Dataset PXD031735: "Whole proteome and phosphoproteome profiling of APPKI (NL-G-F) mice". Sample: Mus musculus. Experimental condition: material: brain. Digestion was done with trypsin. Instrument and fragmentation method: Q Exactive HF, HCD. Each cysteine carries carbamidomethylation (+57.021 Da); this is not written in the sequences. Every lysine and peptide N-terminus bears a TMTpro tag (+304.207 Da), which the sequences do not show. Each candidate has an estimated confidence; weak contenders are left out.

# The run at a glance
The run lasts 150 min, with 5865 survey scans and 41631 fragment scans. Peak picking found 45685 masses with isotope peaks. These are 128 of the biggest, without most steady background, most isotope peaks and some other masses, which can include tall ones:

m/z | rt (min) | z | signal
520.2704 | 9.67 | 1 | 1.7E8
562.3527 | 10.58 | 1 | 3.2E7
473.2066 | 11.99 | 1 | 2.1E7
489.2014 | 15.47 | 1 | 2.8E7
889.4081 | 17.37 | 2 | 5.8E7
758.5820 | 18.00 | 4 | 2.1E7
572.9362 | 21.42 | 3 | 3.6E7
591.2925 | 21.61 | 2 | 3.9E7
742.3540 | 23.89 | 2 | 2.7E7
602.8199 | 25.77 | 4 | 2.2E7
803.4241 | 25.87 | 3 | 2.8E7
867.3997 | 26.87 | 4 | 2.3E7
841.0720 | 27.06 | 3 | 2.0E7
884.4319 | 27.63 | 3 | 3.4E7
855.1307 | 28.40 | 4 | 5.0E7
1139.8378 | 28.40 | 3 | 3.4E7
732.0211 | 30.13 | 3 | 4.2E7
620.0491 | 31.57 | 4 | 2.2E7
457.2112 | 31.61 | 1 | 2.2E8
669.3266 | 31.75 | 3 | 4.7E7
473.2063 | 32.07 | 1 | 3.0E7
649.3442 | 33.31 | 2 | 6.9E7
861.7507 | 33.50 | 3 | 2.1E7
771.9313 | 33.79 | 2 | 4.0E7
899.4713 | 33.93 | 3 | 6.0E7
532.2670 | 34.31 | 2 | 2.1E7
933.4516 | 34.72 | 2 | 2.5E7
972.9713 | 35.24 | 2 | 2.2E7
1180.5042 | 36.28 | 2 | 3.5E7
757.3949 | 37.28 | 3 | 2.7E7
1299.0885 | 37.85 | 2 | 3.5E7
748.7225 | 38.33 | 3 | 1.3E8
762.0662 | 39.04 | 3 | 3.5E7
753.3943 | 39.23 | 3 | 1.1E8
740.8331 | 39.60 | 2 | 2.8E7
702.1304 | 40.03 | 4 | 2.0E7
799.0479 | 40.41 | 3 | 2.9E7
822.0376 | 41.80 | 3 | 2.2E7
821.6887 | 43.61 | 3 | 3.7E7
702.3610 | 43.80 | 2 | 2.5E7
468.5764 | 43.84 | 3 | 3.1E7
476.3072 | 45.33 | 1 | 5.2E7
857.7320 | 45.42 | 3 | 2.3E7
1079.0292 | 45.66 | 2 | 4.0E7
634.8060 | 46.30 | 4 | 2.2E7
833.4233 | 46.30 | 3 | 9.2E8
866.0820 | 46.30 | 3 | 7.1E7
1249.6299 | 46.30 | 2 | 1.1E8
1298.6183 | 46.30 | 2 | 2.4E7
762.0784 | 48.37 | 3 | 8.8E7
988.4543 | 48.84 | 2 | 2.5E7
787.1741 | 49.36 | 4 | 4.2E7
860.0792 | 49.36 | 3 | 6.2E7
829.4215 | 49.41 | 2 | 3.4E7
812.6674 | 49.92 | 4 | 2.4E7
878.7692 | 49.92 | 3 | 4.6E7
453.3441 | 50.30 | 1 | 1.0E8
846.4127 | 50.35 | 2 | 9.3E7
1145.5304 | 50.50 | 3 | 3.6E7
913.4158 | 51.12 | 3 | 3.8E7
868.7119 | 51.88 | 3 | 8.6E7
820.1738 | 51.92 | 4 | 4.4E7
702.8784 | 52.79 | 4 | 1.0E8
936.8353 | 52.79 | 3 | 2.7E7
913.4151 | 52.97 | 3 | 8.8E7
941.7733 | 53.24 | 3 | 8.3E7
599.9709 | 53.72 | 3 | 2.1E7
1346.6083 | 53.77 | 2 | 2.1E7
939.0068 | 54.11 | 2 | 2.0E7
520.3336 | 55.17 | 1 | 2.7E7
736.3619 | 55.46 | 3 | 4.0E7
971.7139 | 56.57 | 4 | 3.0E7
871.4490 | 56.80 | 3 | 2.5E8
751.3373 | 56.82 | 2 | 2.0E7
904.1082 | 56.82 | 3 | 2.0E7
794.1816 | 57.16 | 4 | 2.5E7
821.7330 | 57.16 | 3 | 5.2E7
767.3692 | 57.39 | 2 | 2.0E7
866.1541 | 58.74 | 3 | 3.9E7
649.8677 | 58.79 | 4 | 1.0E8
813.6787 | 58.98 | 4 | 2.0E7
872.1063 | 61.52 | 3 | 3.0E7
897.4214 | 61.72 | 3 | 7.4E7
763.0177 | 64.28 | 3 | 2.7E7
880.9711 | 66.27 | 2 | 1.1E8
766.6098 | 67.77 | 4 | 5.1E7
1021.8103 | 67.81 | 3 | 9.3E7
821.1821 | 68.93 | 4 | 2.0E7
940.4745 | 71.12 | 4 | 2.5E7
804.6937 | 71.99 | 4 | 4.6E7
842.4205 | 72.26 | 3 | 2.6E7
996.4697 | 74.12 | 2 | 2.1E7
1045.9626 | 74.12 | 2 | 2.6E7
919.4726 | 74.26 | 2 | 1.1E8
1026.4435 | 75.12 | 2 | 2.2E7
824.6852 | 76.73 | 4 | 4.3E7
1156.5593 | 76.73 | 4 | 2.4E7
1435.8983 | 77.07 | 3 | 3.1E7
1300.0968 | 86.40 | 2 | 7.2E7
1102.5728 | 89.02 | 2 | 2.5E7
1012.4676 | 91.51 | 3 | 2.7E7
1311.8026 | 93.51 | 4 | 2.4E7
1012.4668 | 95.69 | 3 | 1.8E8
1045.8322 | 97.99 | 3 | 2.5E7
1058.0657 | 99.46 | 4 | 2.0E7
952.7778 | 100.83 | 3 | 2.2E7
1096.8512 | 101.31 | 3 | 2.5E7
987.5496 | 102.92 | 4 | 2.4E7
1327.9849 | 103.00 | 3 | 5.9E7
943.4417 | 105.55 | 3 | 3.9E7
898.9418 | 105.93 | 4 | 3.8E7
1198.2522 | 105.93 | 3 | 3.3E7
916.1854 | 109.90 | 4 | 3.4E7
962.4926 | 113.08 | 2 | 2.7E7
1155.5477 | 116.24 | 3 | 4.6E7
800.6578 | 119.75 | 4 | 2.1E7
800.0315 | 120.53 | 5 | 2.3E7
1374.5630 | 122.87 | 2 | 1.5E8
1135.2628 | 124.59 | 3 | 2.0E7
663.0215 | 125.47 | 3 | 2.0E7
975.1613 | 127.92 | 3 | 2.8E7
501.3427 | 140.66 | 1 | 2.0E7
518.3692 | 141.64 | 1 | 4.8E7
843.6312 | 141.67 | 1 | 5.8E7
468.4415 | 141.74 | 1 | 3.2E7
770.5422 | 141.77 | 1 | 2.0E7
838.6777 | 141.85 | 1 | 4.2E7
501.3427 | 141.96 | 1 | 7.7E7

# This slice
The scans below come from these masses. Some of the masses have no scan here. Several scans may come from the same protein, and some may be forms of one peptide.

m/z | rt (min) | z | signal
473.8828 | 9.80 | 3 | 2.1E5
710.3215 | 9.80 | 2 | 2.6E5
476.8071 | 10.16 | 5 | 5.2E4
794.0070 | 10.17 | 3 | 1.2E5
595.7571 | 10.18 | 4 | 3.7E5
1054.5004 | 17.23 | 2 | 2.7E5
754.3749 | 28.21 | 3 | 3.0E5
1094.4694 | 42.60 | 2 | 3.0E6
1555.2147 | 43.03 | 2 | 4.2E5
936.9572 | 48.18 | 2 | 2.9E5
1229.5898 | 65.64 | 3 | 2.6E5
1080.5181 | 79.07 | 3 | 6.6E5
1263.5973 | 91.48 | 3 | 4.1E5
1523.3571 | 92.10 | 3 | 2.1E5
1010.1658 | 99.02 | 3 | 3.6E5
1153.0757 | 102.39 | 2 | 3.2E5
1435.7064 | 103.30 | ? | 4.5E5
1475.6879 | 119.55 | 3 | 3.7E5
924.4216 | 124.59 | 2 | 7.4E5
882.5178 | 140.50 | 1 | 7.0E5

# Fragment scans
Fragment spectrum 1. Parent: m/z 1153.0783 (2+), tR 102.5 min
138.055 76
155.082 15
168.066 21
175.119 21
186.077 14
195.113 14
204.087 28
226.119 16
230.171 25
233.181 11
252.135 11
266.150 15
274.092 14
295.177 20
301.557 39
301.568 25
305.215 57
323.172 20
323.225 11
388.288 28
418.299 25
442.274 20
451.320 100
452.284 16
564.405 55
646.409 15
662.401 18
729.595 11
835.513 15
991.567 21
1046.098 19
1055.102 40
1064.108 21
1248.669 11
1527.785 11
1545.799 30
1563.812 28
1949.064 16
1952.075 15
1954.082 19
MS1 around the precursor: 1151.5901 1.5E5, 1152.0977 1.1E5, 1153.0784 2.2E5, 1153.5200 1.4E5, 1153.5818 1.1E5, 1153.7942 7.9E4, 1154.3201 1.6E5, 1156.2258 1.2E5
Proposed sequence: FLNRSS(+79.97)QES(+79.97)LDIK [75%]; else FLNRS(+79.97)SQES(+79.97)LDIK [25%]
From: Ribosomal protein S6 kinase delta-1 (Rps6kc1, Q8BLK9)
Interpreted peaks, taking the likeliest candidate: 451.320 (y_1), 564.405 (y_2), 452.284 (b_1), 835.513 (b_4), 662.401 (y_3-NH3), 991.567 (b_6-H3PO4), 1248.669 (b_8-H3PO4), 305.215 (cleaved tag)

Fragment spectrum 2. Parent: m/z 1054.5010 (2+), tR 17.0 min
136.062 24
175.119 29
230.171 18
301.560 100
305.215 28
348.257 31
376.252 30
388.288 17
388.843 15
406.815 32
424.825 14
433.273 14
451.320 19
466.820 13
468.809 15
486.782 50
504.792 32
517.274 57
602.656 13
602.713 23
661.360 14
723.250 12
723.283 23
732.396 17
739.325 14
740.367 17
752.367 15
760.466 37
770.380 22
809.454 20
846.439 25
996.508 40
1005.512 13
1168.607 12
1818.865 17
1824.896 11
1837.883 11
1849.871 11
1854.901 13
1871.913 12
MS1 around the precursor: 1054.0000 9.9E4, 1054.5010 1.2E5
Proposed sequence: AGGGGGAGGPGPAAPSS(+79.97)PSSAR via the M+1 peak [80%]; else AGGGGGAGGPGPAAPS(+79.97)SPSSAR via the M+1 peak [5%]
From: ubiquitinyl hydrolase 1 (Usp31, E9Q6Y8)
Interpreted peaks, taking the likeliest candidate: 175.119 (y_1), 517.274 (y_5), 376.252 (b_1), 433.273 (b_2), 661.360 (b_6), 732.396 (b_7), 846.439 (b_9), 1168.607 (b_13), 770.380 (y_8-H3PO4), 348.257 (a_1), 305.215 (cleaved tag)

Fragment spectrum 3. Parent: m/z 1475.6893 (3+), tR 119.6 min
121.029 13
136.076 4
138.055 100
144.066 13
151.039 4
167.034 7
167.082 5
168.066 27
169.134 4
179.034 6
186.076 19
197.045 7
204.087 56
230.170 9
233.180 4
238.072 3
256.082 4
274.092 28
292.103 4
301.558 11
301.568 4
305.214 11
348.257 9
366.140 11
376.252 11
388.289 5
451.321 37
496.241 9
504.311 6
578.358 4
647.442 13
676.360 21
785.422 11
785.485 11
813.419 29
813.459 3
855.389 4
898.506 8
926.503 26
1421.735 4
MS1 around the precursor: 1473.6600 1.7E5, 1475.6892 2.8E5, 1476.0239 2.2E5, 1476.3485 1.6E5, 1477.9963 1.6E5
Proposed sequence: AQGDHLPPVSDPFDNNNQIAYVDQSDSVDS(+79.97)S(+79.97)PVK via the M+1 peak [20%]; else AQGDHLPPVSDPFDNNNQIAYVDQSDS(+79.97)VDSS(+79.97)PVK via the M+1 peak [15%]; else AQGDHLPPVSDPFDNNNQIAYVDQS(+79.97)DSVDSS(+79.97)PVK via the M+1 peak [10%]; else AQGDHLPPVSDPFDNNNQIAY(+79.97)VDQSDSVDSS(+79.97)PVK via the M+1 peak [5%]
From: ubiquitinyl hydrolase 1 (Usp31, E9Q6Y8), if the peptide is right
Interpreted peaks, taking the likeliest candidate: 451.321 (y_1), 647.442 (y_3), 376.252 (b_1), 504.311 (b_2), 676.360 (b_4), 813.419 (b_5), 926.503 (b_6), 1421.735 (b_11), 348.257 (a_1), 785.422 (a_5), 898.506 (a_6), 496.241 (int. PPVSD), 136.076 (imm(Y)), 305.214 (cleaved tag)

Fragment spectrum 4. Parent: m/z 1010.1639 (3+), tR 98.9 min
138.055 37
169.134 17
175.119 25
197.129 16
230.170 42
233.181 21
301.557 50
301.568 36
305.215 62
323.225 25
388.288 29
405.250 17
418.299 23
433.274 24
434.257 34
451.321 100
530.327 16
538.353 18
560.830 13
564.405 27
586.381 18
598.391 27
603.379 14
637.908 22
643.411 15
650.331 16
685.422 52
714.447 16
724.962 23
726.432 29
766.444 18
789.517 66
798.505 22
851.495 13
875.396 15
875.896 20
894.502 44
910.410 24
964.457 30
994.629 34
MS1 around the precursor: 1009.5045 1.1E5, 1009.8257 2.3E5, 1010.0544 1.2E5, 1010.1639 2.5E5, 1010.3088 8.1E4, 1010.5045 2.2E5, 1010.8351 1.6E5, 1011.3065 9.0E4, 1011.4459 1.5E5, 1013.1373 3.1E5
Proposed sequence: ESEAQDS(+79.97)VSRGSDDSVPVISFK via the M+1 peak [50%]; else ESEAQDSVS(+79.97)RGSDDSVPVISFK via the M+1 peak [20%]; else ESEAQDSVSRGS(+79.97)DDSVPVISFK via the M+1 peak [15%]
From: Ribosomal protein S6 kinase delta-1 (Rps6kc1, Q8BLK9)
Interpreted peaks, taking the likeliest candidate: 451.321 (y_1), 598.391 (y_2), 685.422 (y_3), 798.505 (y_4), 994.629 (y_6), 434.257 (b_1), 650.331 (b_3), 964.457 (b_6), 875.396 (b_14-H3PO4++), 305.215 (cleaved tag), 875.896 (b_14-H3PO4++ 13C)

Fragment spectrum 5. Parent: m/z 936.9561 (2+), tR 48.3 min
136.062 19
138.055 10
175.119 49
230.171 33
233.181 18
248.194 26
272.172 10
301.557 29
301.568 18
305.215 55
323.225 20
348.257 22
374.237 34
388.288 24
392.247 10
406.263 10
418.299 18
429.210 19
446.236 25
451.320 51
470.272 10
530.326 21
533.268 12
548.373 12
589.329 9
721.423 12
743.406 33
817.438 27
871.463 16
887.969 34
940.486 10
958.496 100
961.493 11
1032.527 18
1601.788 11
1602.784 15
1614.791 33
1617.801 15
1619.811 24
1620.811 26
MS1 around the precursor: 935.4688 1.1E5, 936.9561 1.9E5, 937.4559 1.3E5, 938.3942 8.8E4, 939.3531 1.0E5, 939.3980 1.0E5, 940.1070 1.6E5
Proposed sequence: SS(+79.97)QLDSGAPLSPSSR [80%]; else S(+79.97)SQLDSGAPLSPSSR [15%]
From: ubiquitinyl hydrolase 1 (Usp31, E9Q6Y8)
Interpreted peaks, taking the likeliest candidate: 175.119 (y_1), 446.236 (y_4), 533.268 (y_5), 743.406 (y_7), 871.463 (y_9), 958.496 (y_10), 392.247 (b_1), 429.210 (y_4-NH3), 940.486 (y_10-H2O), 589.329 (b_3-H3PO4), 817.438 (b_5-H3PO4), 961.493 (b_7-H3PO4), 1032.527 (b_8-H3PO4), 887.969 (parent-H3PO4++), 305.215 (cleaved tag)

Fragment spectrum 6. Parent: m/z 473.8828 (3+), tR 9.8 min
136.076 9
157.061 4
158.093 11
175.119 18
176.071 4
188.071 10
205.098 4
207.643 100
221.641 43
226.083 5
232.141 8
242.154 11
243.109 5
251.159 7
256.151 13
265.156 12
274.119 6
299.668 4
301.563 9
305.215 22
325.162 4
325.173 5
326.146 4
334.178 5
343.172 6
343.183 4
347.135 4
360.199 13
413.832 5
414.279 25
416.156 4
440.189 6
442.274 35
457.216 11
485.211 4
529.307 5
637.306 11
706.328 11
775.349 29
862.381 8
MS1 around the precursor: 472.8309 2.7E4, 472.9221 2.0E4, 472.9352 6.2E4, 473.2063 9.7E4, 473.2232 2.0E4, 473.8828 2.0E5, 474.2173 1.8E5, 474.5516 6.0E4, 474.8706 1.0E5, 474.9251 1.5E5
Proposed sequence: HSS(+79.97)SYNQGR [70%]; else HSSS(+79.97)YNQGR [25%]
From: Synaptoporin (Synpr, Q8BGN8)
Interpreted peaks, taking the likeliest candidate: 175.119 (y_1), 232.141 (y_2), 360.199 (y_3), 637.306 (y_5), 442.274 (b_1), 221.641 (b_1++), 529.307 (b_2), 265.156 (b_2++), 158.093 (y_1-NH3), 343.172 (y_3-NH3), 457.216 (y_4-NH3), 706.328 (y_6-H2O), 256.151 (b_2-H2O++), 299.668 (b_3-H3PO4++), 343.183 (b_4-H3PO4++), 414.279 (a_1), 243.109 (int. NQ), 136.076 (imm(Y)), 305.215 (cleaved tag)

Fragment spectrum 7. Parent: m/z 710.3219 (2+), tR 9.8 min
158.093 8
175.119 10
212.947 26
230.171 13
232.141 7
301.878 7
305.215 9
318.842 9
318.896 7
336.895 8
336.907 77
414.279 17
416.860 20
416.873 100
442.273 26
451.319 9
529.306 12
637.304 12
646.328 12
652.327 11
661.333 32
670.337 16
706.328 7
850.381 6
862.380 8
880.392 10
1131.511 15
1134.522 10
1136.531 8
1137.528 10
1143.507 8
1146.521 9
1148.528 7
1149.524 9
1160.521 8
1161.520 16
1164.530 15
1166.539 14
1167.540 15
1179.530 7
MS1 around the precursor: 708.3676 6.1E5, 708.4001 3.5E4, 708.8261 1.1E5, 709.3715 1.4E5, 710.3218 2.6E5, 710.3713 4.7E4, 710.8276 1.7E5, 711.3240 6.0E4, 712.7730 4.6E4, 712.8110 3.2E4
Proposed sequence: HSSS(+79.97)YNQGR [90%]; else HSS(+79.97)SYNQGR [5%]
From: Synaptoporin (Synpr, Q8BGN8)
Interpreted peaks, taking the likeliest candidate: 175.119 (y_1), 232.141 (y_2), 637.304 (y_5), 442.273 (b_1), 529.306 (b_2), 158.093 (y_1-NH3), 706.328 (y_6-H3PO4), 880.392 (y_8-H3PO4), 414.279 (a_1), 661.333 (parent-H3PO4++), 305.215 (cleaved tag)

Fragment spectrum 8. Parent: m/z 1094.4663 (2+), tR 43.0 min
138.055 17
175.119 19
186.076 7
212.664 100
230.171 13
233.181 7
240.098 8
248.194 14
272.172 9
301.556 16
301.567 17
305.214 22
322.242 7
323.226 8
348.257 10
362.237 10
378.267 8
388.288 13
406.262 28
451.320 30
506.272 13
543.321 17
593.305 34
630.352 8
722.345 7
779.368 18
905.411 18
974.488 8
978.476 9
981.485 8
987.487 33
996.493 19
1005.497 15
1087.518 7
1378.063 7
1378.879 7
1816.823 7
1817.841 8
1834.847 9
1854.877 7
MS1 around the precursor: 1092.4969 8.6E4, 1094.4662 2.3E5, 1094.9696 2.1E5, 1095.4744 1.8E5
Proposed sequence: THSTS(+79.97)SSIGS(+79.97)GESPFSR [25%]; else THST(+79.97)SSSIGS(+79.97)GESPFSR [25%]; else THSTSS(+79.97)SIGS(+79.97)GESPFSR [20%]; else THSTSSS(+79.97)IGS(+79.97)GESPFSR [20%]
From: Protein NDRG3 (Ndrg3, Q9QYF9)
Interpreted peaks, taking the likeliest candidate: 175.119 (y_1), 506.272 (y_4), 593.305 (y_5), 722.345 (y_6), 779.368 (y_7), 406.262 (b_1), 543.321 (b_2), 630.352 (b_3), 905.411 (y_9-H3PO4), 974.488 (b_7-H3PO4), 378.267 (a_1), 305.214 (cleaved tag)

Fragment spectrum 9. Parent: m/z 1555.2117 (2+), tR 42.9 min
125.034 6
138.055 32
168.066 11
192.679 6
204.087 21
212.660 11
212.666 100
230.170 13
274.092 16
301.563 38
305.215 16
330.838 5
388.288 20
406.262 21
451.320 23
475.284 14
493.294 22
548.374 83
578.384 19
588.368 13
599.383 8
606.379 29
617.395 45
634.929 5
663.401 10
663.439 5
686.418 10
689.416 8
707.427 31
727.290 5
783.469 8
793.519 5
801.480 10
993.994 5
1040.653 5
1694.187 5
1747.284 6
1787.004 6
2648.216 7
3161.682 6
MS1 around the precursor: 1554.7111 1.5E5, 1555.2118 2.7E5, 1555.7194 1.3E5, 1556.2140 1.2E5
Proposed sequence: TSLTPSSQDDSNQEDDGQPSS(+79.97)PK via the M+1 peak [90%]
From: Ribosomal protein S6 kinase delta-1 (Rps6kc1, Q8BLK9)
Interpreted peaks: 451.320 (y_1), 548.374 (y_2), 406.262 (b_1), 493.294 (b_2), 606.379 (b_3), 707.427 (b_4), 617.395 (y_3-H3PO4), 801.480 (y_5-H3PO4), 475.284 (b_2-H2O), 588.368 (b_3-H2O), 689.416 (b_4-H2O), 578.384 (a_3), 305.215 (cleaved tag)

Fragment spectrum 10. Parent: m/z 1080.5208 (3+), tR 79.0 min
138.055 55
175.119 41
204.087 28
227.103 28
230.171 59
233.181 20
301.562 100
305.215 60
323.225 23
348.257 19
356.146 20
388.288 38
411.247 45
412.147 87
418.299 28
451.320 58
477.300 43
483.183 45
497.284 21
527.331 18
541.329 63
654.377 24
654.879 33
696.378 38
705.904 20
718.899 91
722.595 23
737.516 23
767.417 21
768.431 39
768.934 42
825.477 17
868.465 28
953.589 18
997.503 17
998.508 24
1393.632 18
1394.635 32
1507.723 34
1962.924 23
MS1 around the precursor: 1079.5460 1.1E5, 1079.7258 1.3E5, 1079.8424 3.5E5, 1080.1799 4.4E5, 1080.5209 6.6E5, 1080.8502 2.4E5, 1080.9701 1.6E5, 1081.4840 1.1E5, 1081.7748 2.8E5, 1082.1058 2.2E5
Proposed sequence: KSEQPEEVLS(+79.97)S(+79.97)EEETAGVEHVR via the M+2 peak [98%]
From: Receptor-type tyrosine-protein phosphatase N2 (Ptprn2, P80560)
Interpreted peaks: 175.119 (y_1), 411.247 (y_3), 696.378 (y_6), 767.417 (y_7), 868.465 (y_8), 997.503 (y_9), 737.516 (b_1), 953.589 (b_3), 477.300 (b_3++), 541.329 (b_4++), 654.377 (b_6++), 718.899 (b_7++), 768.431 (b_8++), 356.146 (int. PEE), 305.215 (cleaved tag), 654.879 (b_6++ 13C), 768.934 (b_8++ 13C), 998.508 (y_9 13C)

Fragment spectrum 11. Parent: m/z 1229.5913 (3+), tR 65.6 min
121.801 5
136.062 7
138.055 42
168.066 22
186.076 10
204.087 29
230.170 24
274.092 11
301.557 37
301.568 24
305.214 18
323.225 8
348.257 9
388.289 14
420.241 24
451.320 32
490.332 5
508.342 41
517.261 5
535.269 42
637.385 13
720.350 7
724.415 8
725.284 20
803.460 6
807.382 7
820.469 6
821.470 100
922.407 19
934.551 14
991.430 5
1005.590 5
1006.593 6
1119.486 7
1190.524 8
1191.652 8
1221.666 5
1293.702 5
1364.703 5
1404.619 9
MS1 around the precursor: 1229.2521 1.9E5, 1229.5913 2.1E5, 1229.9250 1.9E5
Proposed sequence: DDGQSDS(+79.97)QAVDGDGKTEASEALPSEGK via the M+1 peak [98%]
From: Chromogranin-A (Chga, P26339)
Interpreted peaks: 451.320 (y_1), 508.342 (y_2), 637.385 (y_3), 724.415 (y_4), 821.470 (y_5), 934.551 (y_6), 1005.590 (y_7), 1221.666 (y_9), 420.241 (b_1), 535.269 (b_2), 720.350 (b_4), 807.382 (b_5), 922.407 (b_6), 490.332 (y_2-H2O), 803.460 (y_5-H2O), 517.261 (b_2-H2O), 991.430 (b_7-H3PO4), 1119.486 (b_8-H3PO4), 1190.524 (b_9-H3PO4), 1404.619 (b_11-H3PO4), 305.214 (cleaved tag), 1006.593 (y_7 13C)

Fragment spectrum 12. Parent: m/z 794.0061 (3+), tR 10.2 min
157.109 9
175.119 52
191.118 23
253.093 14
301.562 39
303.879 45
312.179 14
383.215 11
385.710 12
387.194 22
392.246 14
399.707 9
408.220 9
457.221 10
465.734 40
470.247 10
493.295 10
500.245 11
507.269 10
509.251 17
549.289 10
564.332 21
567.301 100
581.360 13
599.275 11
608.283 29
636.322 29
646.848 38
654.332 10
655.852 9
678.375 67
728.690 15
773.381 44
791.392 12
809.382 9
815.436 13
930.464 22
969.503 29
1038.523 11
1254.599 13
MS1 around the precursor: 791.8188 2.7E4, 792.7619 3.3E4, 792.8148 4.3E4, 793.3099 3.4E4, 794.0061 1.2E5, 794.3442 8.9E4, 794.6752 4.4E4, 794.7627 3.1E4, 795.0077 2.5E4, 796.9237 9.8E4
Proposed sequence: STANHDSES(+79.97)PVHS(+79.97)PSAHR [85%]; else STANHDS(+79.97)ESPVHS(+79.97)PSAHR [15%]
From: Lysosomal-trafficking regulator (Lyst, P97412)
Interpreted peaks, taking the likeliest candidate: 175.119 (y_1), 312.179 (y_2), 383.215 (y_3), 470.247 (y_4), 567.301 (y_5), 392.246 (b_1), 493.295 (b_2), 564.332 (b_3), 678.375 (b_4), 815.436 (b_5), 408.220 (b_5++), 930.464 (b_6), 465.734 (b_6++), 509.251 (b_7++), 157.109 (y_1-H2O), 549.289 (y_5-H2O), 636.322 (y_6-H3PO4), 773.381 (y_7-H3PO4), 387.194 (y_7-H3PO4++), 969.503 (y_9-H3PO4), 399.707 (b_5-NH3++), 457.221 (b_6-NH3++), 500.245 (b_7-H2O++), 608.283 (b_9-H3PO4++), 253.093 (int. HD)

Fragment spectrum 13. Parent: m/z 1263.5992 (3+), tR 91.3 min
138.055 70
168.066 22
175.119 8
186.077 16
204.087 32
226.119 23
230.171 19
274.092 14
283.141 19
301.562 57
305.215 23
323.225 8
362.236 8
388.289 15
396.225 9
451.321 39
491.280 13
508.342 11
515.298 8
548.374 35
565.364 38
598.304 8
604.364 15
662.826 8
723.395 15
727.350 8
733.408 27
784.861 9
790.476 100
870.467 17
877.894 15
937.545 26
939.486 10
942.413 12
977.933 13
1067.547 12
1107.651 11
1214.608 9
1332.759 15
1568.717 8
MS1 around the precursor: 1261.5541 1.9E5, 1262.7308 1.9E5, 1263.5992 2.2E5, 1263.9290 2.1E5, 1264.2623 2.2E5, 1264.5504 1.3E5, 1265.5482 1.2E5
Proposed sequence: GELEHS(+79.97)QQEEDGEEAM(+15.99)VGTPQGLFPQGGK [99%]
From: Chromogranin-A (Chga, P26339)
Interpreted peaks: 451.321 (y_1), 508.342 (y_2), 565.364 (y_3), 790.476 (y_5), 937.545 (y_6), 1107.651 (y_8), 1332.759 (y_10), 362.236 (b_1), 491.280 (b_2), 604.364 (b_3), 733.408 (b_4), 870.467 (b_5), 939.486 (b_6-H3PO4), 1067.547 (b_7-H3PO4), 598.304 (b_8-H3PO4++), 662.826 (b_9-H3PO4++), 727.350 (b_10-H3PO4++), 1568.717 (b_11-H3PO4), 784.861 (b_11-H3PO4++), 877.894 (b_13-H3PO4++), 942.413 (b_14-H3PO4++), 977.933 (b_15-H3PO4++), 226.119 (int. PQ), 283.141 (int. PQG), 396.225 (int. PQGL), 305.215 (cleaved tag)

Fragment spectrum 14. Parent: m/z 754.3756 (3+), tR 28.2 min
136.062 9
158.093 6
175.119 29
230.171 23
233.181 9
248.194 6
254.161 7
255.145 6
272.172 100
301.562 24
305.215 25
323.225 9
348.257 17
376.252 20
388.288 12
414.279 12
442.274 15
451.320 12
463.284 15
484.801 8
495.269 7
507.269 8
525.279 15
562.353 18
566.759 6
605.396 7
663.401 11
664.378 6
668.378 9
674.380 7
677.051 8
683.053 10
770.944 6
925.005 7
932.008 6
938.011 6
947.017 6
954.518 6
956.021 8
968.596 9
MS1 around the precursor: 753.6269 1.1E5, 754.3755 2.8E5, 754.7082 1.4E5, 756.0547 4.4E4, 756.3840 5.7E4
Proposed sequence: ASVTS(+79.97)TSTSKPSS(+79.97)PR [30%]; else ASVTSTS(+79.97)TSKPSS(+79.97)PR [20%]; else ASVTSTSTS(+79.97)KPSS(+79.97)PR [15%]; else ASVTST(+79.97)STSKPSS(+79.97)PR [15%]
From: ubiquitinyl hydrolase 1 (Usp31, E9Q6Y8), if the peptide is right
Interpreted peaks, taking the likeliest candidate: 175.119 (y_1), 272.172 (y_2), 376.252 (b_1), 463.284 (b_2), 562.353 (b_3), 663.401 (b_4), 158.093 (y_1-NH3), 254.161 (y_2-H2O), 255.145 (y_2-NH3), 525.279 (y_5-H3PO4), 770.944 (b_10-H3PO4++), 348.257 (a_1), 305.215 (cleaved tag)

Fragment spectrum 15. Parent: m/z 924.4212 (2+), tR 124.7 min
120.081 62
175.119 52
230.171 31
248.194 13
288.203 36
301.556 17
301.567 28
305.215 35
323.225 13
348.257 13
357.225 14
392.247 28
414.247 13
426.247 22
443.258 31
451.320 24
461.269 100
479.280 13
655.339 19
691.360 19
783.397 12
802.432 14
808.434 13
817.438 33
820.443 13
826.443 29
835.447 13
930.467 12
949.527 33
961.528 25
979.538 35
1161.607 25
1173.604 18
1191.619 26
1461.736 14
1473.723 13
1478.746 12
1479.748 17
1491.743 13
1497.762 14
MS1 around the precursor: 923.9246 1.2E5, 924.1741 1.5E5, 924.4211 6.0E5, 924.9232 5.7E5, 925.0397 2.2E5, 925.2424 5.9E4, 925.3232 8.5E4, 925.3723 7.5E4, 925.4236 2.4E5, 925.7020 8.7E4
Proposed sequence: SS(+79.97)PDQFLFSS(+79.97)LR [55%]; else SSPDQFLFS(+79.97)S(+79.97)LR [40%]
From: Ribosomal protein S6 kinase delta-1 (Rps6kc1, Q8BLK9)
Interpreted peaks, taking the likeliest candidate: 175.119 (y_1), 288.203 (y_2), 392.247 (b_1), 357.225 (y_3-H3PO4), 426.247 (y_7-H3PO4++), 979.538 (y_8-H3PO4), 1191.619 (y_10-H3PO4), 461.269 (b_2-H3PO4), 120.081 (imm(F)), 305.215 (cleaved tag)

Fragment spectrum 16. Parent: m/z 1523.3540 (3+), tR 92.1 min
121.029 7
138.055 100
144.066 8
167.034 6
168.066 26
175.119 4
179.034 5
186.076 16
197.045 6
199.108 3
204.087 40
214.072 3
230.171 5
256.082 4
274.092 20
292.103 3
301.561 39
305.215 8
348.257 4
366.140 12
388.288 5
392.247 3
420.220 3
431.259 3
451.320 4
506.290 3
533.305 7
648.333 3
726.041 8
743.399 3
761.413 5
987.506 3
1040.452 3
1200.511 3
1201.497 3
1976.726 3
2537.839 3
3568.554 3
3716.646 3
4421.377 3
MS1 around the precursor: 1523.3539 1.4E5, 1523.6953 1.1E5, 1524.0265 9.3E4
Proposed sequence: SNGPTPELLASS(+79.97)PPDNKS(+79.97)PDEATAADQESEDDLSASR via the M+1 peak [15%]; else SNGPTPELLASS(+79.97)PPDNKSPDEATAADQES(+79.97)EDDLSASR via the M+1 peak [10%]; else SNGPTPELLASSPPDNKS(+79.97)PDEATAADQES(+79.97)EDDLSASR via the M+1 peak [10%]
From: FERM, ARHGEF and pleckstrin domain-containing protein 1 (Farp1, F8VPU2), if the peptide is right
Interpreted peaks, taking the likeliest candidate: 175.119 (y_1), 420.220 (y_4), 533.305 (y_5), 648.333 (y_6), 392.247 (b_1), 506.290 (b_2), 761.413 (b_5), 987.506 (b_7), 743.399 (b_5-H2O), 305.215 (cleaved tag)

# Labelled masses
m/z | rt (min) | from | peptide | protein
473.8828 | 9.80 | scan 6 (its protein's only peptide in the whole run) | HSS(+79.97)SYNQGR (site uncertain) | Synpr (rests on one peptide)
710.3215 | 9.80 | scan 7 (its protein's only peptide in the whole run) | HSSS(+79.97)YNQGR (site uncertain) | Synpr (rests on one peptide)
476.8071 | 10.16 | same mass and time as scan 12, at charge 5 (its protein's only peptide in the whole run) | STANHDSES(+79.97)PVHS(+79.97)PSAHR (site uncertain) | Lyst (rests on one peptide)
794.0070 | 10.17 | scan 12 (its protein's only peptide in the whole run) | STANHDSES(+79.97)PVHS(+79.97)PSAHR (site uncertain) | Lyst (rests on one peptide)
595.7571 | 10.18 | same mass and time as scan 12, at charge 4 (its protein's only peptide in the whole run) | STANHDSES(+79.97)PVHS(+79.97)PSAHR (site uncertain) | Lyst (rests on one peptide)
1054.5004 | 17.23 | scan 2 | AGGGGGAGGPGPAAPSS(+79.97)PSSAR via the M+1 peak (site uncertain) | Usp31
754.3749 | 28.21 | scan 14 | ASVTS(+79.97)TSTSKPSS(+79.97)PR (only a guess) | Usp31, if the peptide is right
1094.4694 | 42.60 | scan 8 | THSTS(+79.97)SSIGS(+79.97)GESPFSR (site uncertain) | Ndrg3
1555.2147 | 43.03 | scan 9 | TSLTPSSQDDSNQEDDGQPSS(+79.97)PK via the M+1 peak | Rps6kc1
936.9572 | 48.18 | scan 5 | SS(+79.97)QLDSGAPLSPSSR (site uncertain) | Usp31
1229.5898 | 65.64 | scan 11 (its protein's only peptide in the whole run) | DDGQSDS(+79.97)QAVDGDGKTEASEALPSEGK via the M+1 peak | Chga (rests on one peptide)
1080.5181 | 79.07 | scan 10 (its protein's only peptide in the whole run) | KSEQPEEVLS(+79.97)S(+79.97)EEETAGVEHVR via the M+2 peak | Ptprn2 (rests on one peptide)
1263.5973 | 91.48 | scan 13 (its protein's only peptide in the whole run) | GELEHS(+79.97)QQEEDGEEAM(+15.99)VGTPQGLFPQGGK | Chga (rests on one peptide)
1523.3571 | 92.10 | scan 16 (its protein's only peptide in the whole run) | SNGPTPELLASS(+79.97)PPDNKS(+79.97)PDEATAADQESEDDLSASR via the M+1 peak (only a guess) | Farp1, if the peptide is right (rests on one peptide)
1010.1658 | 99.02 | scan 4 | ESEAQDS(+79.97)VSRGSDDSVPVISFK via the M+1 peak (site uncertain) | Rps6kc1
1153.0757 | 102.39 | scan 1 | FLNRSS(+79.97)QES(+79.97)LDIK (site uncertain) | Rps6kc1
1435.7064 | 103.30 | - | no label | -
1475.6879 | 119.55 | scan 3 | AQGDHLPPVSDPFDNNNQIAYVDQSDSVDS(+79.97)S(+79.97)PVK via the M+1 peak (only a guess) | Usp31, if the peptide is right
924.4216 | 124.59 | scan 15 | SS(+79.97)PDQFLFSS(+79.97)LR (site uncertain) | Rps6kc1
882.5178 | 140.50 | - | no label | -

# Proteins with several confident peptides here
- Scans 1, 4, 9 and 15: 4 peptides of Ribosomal protein S6 kinase delta-1 (Rps6kc1, Q8BLK9). These scans cover residues 418-430, 473-495, 647-668 and 778-789 of its 1056 residues.
- Scans 2 and 5: 2 peptides of ubiquitinyl hydrolase 1 (Usp31, E9Q6Y8). These scans cover residues 33-54 and 1305-1319 of its 1344 residues. Scans 3 and 14 may belong here too.
- Scans 11 and 13: 2 peptides of Chromogranin-A (Chga, P26339). These scans cover residues 276-331 of its 463 residues.